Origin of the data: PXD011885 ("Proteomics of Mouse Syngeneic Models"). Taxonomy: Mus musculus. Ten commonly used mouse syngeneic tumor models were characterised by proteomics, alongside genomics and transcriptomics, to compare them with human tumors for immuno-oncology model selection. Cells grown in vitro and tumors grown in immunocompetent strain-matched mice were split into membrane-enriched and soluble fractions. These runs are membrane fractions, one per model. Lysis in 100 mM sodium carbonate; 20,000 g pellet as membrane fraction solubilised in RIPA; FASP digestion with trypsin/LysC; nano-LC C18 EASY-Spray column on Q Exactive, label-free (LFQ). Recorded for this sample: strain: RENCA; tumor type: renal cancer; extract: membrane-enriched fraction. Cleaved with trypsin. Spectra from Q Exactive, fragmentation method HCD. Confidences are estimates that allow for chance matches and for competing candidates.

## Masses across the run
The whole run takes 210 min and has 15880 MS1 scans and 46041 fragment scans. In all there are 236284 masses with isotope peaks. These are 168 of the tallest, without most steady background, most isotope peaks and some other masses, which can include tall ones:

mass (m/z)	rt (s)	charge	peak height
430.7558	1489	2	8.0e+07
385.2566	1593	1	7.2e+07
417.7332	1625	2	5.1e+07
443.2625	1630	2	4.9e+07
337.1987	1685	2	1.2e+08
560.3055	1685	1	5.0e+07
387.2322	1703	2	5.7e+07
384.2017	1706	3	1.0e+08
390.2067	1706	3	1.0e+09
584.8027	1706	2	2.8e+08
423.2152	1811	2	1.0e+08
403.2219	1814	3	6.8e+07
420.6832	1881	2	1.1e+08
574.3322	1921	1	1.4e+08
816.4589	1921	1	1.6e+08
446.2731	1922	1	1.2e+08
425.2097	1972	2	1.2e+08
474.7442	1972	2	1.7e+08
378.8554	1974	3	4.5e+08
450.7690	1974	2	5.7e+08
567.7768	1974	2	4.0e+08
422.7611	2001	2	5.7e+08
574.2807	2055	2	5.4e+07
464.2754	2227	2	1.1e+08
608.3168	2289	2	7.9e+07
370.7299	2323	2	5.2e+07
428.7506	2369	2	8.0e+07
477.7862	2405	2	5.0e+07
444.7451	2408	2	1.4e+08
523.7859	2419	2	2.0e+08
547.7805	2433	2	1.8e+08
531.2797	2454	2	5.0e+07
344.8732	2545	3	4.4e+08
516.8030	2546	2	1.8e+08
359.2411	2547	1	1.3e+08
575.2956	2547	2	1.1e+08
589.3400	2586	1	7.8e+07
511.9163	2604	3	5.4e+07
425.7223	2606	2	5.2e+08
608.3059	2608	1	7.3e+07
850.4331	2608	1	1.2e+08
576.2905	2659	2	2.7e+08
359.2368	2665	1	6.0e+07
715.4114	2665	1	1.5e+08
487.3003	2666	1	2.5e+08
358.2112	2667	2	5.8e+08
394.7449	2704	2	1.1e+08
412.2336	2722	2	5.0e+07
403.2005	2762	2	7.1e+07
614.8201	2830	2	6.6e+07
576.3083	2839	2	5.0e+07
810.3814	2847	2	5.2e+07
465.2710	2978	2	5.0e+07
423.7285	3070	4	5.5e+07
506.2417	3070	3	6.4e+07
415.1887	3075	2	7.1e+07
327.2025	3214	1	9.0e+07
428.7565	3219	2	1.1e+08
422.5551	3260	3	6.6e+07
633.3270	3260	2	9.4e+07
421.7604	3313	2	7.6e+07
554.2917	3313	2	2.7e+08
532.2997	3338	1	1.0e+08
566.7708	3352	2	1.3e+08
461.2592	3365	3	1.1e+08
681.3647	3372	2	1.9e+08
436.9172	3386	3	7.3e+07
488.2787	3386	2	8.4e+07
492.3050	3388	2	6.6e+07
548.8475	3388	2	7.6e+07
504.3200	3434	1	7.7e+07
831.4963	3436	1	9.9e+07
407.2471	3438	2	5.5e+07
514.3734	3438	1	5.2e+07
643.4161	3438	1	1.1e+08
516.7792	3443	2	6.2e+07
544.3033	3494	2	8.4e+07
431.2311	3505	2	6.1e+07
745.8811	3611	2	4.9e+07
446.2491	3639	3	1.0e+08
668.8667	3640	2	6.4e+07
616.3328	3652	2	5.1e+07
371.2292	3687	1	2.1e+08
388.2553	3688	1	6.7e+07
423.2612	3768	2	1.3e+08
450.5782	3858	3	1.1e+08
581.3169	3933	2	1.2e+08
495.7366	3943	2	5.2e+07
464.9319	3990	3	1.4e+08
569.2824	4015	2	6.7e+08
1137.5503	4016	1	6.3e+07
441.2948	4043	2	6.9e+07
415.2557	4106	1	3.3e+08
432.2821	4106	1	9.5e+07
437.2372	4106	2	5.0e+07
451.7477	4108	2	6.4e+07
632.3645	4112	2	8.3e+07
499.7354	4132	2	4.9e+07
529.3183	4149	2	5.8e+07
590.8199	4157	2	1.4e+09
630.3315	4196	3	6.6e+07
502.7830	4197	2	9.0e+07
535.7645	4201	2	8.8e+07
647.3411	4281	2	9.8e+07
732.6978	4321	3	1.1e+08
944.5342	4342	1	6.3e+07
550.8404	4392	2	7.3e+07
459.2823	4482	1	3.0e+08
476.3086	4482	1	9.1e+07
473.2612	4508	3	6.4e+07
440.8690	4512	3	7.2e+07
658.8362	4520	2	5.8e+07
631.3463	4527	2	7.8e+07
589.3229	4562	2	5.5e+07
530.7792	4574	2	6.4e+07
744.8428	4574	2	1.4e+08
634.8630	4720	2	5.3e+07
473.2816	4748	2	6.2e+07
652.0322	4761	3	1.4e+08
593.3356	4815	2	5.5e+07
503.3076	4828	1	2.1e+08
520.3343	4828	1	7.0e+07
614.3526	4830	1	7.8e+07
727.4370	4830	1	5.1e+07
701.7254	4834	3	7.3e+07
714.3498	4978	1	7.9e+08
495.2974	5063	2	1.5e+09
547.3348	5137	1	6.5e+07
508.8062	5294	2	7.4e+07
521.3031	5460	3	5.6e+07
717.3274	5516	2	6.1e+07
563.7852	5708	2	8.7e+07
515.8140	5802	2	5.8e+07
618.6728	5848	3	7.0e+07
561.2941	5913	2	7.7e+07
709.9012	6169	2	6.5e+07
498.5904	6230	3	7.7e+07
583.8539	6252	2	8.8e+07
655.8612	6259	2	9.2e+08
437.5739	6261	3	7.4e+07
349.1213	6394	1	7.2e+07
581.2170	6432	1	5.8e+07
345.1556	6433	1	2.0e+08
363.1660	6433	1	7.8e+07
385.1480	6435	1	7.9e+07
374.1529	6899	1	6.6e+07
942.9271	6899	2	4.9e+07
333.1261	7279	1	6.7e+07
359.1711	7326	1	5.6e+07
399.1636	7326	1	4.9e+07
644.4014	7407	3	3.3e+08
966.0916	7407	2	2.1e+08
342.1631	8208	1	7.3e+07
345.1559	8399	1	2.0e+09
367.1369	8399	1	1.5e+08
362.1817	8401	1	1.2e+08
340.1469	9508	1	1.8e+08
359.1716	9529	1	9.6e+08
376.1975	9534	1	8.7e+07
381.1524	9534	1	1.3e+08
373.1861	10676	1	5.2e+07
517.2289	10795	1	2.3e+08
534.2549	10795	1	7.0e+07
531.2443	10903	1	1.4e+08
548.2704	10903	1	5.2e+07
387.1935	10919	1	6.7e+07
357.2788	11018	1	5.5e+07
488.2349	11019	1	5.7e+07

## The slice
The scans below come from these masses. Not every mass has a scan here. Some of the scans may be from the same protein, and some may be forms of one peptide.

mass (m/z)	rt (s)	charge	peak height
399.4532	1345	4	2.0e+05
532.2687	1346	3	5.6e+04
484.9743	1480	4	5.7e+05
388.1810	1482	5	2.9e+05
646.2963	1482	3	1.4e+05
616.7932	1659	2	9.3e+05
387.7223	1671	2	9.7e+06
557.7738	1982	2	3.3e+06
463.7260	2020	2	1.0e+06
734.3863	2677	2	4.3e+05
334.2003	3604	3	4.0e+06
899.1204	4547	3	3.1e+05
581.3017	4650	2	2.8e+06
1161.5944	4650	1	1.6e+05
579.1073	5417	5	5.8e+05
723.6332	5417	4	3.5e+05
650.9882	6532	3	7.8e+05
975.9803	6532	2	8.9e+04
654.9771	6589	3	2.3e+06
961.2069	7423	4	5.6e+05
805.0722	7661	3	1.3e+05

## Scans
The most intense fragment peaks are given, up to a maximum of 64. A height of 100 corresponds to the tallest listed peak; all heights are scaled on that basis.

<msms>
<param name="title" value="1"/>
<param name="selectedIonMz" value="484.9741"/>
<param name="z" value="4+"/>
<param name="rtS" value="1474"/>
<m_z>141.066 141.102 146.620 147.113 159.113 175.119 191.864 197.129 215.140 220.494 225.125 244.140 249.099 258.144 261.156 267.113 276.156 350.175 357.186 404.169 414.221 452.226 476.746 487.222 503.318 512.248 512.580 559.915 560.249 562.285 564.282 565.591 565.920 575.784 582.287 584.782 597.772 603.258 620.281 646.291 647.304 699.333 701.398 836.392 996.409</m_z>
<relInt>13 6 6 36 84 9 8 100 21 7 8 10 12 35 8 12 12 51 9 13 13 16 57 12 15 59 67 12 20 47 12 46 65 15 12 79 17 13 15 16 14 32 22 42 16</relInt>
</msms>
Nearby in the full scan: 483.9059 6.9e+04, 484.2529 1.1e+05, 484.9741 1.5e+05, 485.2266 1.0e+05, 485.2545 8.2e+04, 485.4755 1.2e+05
Best match: ELC(+57.02)SRPPTC(+57.02)HHASQEK
Reliability: 90%
Annotated peaks:
y1	147.113
a2	215.140
b2-H2O	225.125
y2-H2O	258.144
y2	276.156
y6^2	350.175
int(C(+57.02)SR)	404.169
y13^3	512.248
y13^3 isotope	512.580
y5	562.285
y14^3	565.591
y14^3 isotope	565.920
y10^2	597.772
b5	646.291
y6	699.333
y7	836.392

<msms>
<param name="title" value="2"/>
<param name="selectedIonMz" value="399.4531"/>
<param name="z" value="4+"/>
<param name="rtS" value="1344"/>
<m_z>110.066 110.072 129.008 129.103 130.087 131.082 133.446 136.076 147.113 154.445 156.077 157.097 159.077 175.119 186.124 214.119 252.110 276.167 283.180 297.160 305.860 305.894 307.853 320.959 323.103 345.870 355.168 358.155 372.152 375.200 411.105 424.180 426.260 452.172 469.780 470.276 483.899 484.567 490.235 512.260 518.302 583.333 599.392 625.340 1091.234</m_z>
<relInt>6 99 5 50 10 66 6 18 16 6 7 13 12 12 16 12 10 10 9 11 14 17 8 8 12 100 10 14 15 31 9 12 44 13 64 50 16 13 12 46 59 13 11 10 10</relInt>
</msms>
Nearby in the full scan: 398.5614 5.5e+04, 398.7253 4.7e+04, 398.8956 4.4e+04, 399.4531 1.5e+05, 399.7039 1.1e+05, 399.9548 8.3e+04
Best match: KPGC(+57.02)HQYVIHNNK
Reliability: 99%
Annotated peaks:
immonium H	110.072
y1-H2O	129.103
y1-NH3	130.087
y2^2	131.082
immonium Y	136.076
y1	147.113
b3	283.180
y3	375.200
int(PGC(+57.02)H)	452.172
y4	512.260
y5	625.340

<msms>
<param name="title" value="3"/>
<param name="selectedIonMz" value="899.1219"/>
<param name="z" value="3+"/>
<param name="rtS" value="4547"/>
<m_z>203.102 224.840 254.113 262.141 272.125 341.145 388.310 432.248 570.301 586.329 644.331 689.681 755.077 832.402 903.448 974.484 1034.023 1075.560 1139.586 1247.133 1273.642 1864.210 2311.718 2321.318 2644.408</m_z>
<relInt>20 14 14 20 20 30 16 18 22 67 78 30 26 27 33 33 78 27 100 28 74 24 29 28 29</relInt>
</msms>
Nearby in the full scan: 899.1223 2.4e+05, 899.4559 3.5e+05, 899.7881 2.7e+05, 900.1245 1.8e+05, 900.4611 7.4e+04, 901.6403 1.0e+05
Best match: TTSEPLPQDPDKLPTTAASTPDAVDK
Reliability: 90%
Annotated peaks:
b2	203.102
y2	262.141
b3-H2O	272.125
int(PQD)	341.145
y4	432.248
y6	644.331
y8	832.402
y9	903.448
y10	974.484
y20^2	1034.023
y24^2	1247.133
y13	1273.642

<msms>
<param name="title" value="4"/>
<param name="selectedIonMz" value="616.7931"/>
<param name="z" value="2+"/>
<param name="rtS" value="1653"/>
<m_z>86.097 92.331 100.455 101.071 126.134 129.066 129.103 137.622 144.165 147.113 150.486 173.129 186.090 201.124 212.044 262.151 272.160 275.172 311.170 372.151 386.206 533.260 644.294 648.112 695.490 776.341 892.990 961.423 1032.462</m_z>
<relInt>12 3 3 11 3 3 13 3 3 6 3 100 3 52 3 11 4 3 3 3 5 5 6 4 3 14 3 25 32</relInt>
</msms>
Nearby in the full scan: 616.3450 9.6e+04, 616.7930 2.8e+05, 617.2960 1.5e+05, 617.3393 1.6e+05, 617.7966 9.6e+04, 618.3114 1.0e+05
Best match: SLAGQDQEEQK
Reliability: 99%
Annotated peaks:
immonium L/I	86.097
immonium Q	101.071
int(AG)	129.066
y1-H2O	129.103
y1	147.113
a2	173.129
int(GQ)	186.090
b2	201.124
b3	272.160
y2	275.172
b4-H2O	311.170
int(QDQ)	372.151
y3-H2O	386.206
y4	533.260
y5-NH3	644.294
y6	776.341
y8	961.423
y9	1032.462

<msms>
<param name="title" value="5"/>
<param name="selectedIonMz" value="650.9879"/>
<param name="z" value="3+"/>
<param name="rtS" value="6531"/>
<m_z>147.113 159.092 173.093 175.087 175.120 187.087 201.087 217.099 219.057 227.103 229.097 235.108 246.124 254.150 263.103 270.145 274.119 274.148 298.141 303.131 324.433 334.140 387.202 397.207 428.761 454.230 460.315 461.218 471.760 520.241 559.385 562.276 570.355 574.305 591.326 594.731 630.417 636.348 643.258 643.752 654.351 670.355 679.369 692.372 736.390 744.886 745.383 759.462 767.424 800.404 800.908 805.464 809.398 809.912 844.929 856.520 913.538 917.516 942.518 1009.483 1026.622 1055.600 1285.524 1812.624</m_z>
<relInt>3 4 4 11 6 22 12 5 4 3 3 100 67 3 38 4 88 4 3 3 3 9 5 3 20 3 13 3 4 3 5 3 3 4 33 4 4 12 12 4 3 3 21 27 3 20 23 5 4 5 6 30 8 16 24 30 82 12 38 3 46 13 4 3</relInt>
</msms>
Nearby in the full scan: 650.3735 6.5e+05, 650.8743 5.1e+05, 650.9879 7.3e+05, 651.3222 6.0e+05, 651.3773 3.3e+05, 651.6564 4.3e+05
Best match: DFAEMSSQLHLTPFTAR
Reliability: 99%
Annotated peaks:
int(TA)	173.093
y1	175.120
int(AE)	201.087
a2	235.108
b2	263.103
int(SSQ)	303.131
b3	334.140
y8^2	471.760
y5-NH3	574.305
y5	591.326
y12-H2O^2	670.355
y12^2	679.369
y6	692.372
y13^2	744.886
y13^2 isotope	745.383
y14-H2O^2	800.404
y14-H2O^2 isotope	800.908
y7	805.464
y14^2	809.398
y15^2	844.929
y8	942.518
y9	1055.600
Likely co-fragmented peptide: SWLGPEAVSLLK/2 at m/z 650.37, with y1 147.113, b2 274.119, b3 387.202, y4 460.315, y5 559.385, y6 630.417, y7 759.462, y8 856.520, y9 913.538, y10 1026.622

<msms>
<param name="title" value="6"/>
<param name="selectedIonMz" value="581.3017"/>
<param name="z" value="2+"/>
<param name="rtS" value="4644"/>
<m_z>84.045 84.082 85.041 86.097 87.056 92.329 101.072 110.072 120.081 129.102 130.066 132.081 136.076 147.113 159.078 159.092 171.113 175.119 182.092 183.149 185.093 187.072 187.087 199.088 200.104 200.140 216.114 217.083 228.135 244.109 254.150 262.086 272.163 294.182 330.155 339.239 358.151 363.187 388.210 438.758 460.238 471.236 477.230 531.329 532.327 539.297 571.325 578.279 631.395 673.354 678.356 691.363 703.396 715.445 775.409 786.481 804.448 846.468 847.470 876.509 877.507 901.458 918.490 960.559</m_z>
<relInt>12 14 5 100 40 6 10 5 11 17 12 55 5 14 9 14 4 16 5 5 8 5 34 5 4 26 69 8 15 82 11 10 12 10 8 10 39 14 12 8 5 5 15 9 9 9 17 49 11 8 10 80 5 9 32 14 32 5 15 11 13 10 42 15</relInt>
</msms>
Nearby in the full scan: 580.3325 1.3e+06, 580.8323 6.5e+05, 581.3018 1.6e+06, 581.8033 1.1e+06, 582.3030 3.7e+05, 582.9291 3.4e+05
Best match: GWNILTNSEK
Reliability: 99%
Annotated peaks:
immonium E-H2O	84.045
immonium K-NH3	84.082
immonium L/I	86.097
immonium N	87.056
y1-H2O	129.102
y1	147.113
immonium W	159.092
int(NI-CO)	200.140
a2	216.114
int(SE)	217.083
int(NI)	228.135
b2	244.109
a3	330.155
b3	358.151
y3	363.187
b4	471.236
y4	477.230
y5	578.279
y6-H2O	673.354
y6	691.363
y7	804.448
y8-NH3	901.458
y8	918.490

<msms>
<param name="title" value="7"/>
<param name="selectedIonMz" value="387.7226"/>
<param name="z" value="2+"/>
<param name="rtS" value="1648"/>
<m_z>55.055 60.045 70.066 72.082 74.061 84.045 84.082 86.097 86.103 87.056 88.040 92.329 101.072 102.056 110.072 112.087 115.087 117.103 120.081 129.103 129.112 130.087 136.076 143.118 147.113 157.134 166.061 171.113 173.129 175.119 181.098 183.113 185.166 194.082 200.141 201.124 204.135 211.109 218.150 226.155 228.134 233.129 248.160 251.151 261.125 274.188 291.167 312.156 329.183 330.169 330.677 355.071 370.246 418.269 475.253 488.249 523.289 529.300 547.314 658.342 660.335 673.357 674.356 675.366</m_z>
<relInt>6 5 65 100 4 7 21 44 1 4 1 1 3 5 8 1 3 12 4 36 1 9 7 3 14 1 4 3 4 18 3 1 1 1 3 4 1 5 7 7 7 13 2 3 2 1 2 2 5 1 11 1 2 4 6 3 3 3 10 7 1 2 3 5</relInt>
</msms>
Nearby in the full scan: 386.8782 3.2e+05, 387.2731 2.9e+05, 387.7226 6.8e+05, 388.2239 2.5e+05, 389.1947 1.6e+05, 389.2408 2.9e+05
Best match: VQESLAK
Reliability: 98%
Annotated peaks:
immonium S	60.045
immonium V	72.082
immonium E-H2O	84.045
immonium K-NH3	84.082
immonium L/I	86.097
immonium Q	101.072
immonium E	102.056
y1-H2O	129.103
y1-NH3	130.087
y1	147.113
a2	200.141
y2-NH3	201.124
b2-NH3	211.109
y2	218.150
b2	228.134
int(ESL-H2O)	312.156
a3	329.183
int(ESL)	330.169
y4	418.269
y5-H2O	529.300
y5	547.314
y6-NH3	658.342
y6	675.366

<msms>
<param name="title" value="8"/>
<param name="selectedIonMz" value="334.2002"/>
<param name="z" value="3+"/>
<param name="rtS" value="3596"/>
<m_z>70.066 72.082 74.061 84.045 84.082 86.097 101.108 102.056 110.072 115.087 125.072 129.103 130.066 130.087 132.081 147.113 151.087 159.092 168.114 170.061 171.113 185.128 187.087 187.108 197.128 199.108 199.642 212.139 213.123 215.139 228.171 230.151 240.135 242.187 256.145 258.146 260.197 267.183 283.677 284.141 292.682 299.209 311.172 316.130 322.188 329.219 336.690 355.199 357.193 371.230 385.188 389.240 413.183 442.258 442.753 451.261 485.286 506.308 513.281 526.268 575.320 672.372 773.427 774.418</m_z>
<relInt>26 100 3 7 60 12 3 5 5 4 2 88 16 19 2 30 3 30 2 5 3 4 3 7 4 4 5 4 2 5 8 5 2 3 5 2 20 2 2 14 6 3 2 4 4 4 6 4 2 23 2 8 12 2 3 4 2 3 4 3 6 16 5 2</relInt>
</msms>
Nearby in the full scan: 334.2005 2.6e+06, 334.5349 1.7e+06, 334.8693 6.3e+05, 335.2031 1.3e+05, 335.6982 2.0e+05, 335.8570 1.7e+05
Best match: VKTPWELK
Reliability: 99%
Annotated peaks:
immonium P	70.066
immonium V	72.082
y1^2	74.061
immonium E-H2O	84.045
immonium K-NH3	84.082
immonium L/I	86.097
immonium K	101.108
immonium E	102.056
y1-H2O	129.103
y1-NH3	130.087
y1	147.113
immonium W	159.092
int(TP-CO)	171.113
int(TP)	199.108
int(KT-H2O)	212.139
b2	228.171
int(KT)	230.151
y2-H2O	242.187
int(PW-CO)	256.145
y2	260.197
int(PW)	284.141
int(WE)	316.130
b3	329.219
y5^2	336.690
y3-H2O	371.230
int(TPW)	385.188
y3	389.240
int(PWE)	413.183
y7-H2O^2	442.258
y7-NH3^2	442.753
y7^2	451.261
int(KTPW)	513.281
int(PWEL)	526.268
y4	575.320
y5	672.372
y6	773.427

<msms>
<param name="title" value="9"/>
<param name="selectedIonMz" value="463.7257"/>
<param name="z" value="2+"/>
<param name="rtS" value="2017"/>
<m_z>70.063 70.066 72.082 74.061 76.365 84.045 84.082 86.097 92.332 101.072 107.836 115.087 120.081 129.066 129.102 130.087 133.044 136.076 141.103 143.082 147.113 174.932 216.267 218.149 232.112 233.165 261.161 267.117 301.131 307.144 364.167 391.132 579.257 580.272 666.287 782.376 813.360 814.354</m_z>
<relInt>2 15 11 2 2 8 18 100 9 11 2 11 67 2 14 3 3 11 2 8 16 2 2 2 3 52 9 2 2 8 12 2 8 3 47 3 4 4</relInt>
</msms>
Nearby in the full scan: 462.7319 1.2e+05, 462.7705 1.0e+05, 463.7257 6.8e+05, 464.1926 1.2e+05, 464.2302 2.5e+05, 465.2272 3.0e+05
Best match: LFSSQGC(+57.02)K
Reliability: 99%
Annotated peaks:
immonium Q-NH3	84.045
immonium K-NH3	84.082
immonium L/I	86.097
immonium Q	101.072
immonium F	120.081
y1-H2O	129.102
y1-NH3	130.087
immonium C(cam)	133.044
y1	147.113
a2	233.165
b2	261.161
y2	307.144
y3	364.167
y5	579.257
y6	666.287
y7	813.360

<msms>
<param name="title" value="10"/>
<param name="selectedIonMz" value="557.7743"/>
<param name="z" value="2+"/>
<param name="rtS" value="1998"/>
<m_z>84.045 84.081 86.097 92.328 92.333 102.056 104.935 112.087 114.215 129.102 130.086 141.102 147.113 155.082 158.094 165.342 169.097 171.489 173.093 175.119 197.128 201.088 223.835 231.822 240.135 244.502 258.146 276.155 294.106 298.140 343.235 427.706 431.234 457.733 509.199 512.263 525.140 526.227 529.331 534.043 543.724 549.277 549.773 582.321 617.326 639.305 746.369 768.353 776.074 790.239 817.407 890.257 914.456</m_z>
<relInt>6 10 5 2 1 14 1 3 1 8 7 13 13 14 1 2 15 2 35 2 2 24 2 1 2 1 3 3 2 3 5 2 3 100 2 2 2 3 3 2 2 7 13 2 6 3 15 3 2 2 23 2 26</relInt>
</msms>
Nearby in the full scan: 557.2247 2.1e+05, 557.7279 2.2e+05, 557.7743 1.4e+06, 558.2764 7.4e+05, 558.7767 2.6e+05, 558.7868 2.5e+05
Best match: AEPAENNLEK
Reliability: 99%
Annotated peaks:
immonium E-H2O	84.045
immonium K-NH3	84.081
immonium L/I	86.097
immonium E	102.056
y1-H2O	129.102
y1-NH3	130.086
int(PA-CO)	141.102
y1	147.113
int(PA)	169.097
a2	173.093
b2	201.088
y2-H2O	258.146
y2	276.155
b3	298.140
y8^2	457.733
int(PAENN)	526.227
y5	617.326
int(PAENNL)	639.305
y6	746.369
y7	817.407
y8	914.456

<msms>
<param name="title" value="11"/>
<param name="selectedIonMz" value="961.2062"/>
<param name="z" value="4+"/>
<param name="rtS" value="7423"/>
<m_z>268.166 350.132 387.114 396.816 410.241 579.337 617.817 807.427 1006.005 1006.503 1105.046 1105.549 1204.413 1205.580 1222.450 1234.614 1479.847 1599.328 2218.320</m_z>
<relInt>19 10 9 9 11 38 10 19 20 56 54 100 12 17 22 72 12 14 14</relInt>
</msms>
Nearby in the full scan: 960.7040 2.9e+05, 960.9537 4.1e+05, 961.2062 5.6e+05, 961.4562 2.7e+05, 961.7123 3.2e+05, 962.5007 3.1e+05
Best match: GYEWDAGDADAAPLGAAPTPGIFSFQPESNPMPAVHR as its M+2 isotope
Reliability: 60%
Annotated peaks:
int(PLG)	268.166
b3	350.132
int(PLGAA)	410.241
y5	579.337
y7	807.427
y18^2	1006.005
y18^2 isotope	1006.503
y20^2	1105.046
y20^2 isotope	1105.549
b12	1222.450
y11	1234.614

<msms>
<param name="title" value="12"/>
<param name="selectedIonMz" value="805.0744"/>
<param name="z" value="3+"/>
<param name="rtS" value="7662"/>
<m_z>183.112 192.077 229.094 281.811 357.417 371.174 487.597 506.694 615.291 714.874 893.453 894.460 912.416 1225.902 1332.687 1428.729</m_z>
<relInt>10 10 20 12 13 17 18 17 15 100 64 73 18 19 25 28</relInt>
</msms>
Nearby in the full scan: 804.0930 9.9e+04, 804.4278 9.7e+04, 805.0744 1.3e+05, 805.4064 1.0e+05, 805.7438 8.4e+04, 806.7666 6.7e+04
Best match: NNLC(+57.02)LPIC(+57.02)PPNIESMEILGTK
Reliability: 60%
Annotated peaks:
b2	229.094
int(C(+57.02)LP)	371.174
b5	615.291
y13^2	714.874
y13	1428.729

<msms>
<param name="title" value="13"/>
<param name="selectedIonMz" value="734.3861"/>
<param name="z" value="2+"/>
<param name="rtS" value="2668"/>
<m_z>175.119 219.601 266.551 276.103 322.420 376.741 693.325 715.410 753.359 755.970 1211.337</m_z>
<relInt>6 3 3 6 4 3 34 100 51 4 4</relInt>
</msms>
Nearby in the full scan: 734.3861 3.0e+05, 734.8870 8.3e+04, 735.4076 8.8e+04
Best match: HDDKEKLLADQR
Reliability: 55%
Annotated peaks:
y1	175.119
y6	715.410
b6	753.359

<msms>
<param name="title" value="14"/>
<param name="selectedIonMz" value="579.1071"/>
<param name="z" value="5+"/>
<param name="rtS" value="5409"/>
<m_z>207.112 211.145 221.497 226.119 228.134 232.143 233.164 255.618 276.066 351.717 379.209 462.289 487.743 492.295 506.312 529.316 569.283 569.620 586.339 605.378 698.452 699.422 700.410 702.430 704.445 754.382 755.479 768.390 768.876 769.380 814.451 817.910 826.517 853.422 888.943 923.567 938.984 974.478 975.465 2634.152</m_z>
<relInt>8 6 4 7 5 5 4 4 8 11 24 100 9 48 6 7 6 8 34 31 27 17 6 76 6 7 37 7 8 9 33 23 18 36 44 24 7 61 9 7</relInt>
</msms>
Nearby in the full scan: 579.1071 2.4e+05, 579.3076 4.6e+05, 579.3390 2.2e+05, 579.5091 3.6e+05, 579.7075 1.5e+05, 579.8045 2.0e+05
Best match: LVQYDHHYLHTQVAAVGQEPLLFGR
Reliability: 90%
Annotated peaks:
int(PL)	211.145
int(VQ)	228.134
y2	232.143
y6^2	351.717
y3	379.209
y4	492.295
b14^3	569.283
b14^3 isotope	569.620
y5	605.378
y6	702.430
y7-NH3	814.451
b13^2	817.910
b14^2	853.422
b15^2	888.943
Likely co-fragmented peptide: FSPAGPILSIR/2 at m/z 579.34, with y6 698.452, y7 755.479, y8 826.517, y9 923.567

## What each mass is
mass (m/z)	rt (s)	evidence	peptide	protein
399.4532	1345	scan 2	KPGC(+57.02)HQYVIHNNK	Insr
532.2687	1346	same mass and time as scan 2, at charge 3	KPGC(+57.02)HQYVIHNNK	Insr
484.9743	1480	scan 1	ELC(+57.02)SRPPTC(+57.02)HHASQEK	Nfxl1
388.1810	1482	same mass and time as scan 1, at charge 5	ELC(+57.02)SRPPTC(+57.02)HHASQEK	Nfxl1
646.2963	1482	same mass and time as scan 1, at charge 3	ELC(+57.02)SRPPTC(+57.02)HHASQEK	Nfxl1
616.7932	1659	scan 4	SLAGQDQEEQK	Nes
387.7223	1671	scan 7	VQESLAK	Tap1
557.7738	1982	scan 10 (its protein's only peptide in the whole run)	AEPAENNLEK	Aqp9 (rests on one peptide)
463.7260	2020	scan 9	LFSSQGC(+57.02)K	Tor3a
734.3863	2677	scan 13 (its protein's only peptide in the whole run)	HDDKEKLLADQR (uncertain)	Sorbs1, if the peptide is right (rests on one peptide)
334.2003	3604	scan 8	VKTPWELK	Mtatp8
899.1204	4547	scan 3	TTSEPLPQDPDKLPTTAASTPDAVDK	App
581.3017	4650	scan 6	GWNILTNSEK	Ndufs1
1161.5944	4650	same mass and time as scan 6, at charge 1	GWNILTNSEK	Ndufs1
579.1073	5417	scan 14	LVQYDHHYLHTQVAAVGQEPLLFGR	Tap1
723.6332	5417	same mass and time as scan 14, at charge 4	LVQYDHHYLHTQVAAVGQEPLLFGR	Tap1
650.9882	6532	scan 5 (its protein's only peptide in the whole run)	DFAEMSSQLHLTPFTAR	Bcl2 (rests on one peptide)
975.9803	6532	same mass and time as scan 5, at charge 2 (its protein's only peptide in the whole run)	DFAEMSSQLHLTPFTAR	Bcl2 (rests on one peptide)
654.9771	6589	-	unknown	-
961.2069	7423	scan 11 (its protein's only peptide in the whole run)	GYEWDAGDADAAPLGAAPTPGIFSFQPESNPMPAVHR as its M+2 isotope (uncertain)	Bcl2, if the peptide is right (rests on one peptide)
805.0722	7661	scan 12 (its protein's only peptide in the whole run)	NNLC(+57.02)LPIC(+57.02)PPNIESMEILGTK (uncertain)	Ly6a, if the peptide is right (rests on one peptide)

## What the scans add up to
- Scans 7 and 14: 2 peptides of Antigen peptide transporter 1 (Tap1, P21958). These scans cover residues 332-338 and 545-569 of its 724 residues.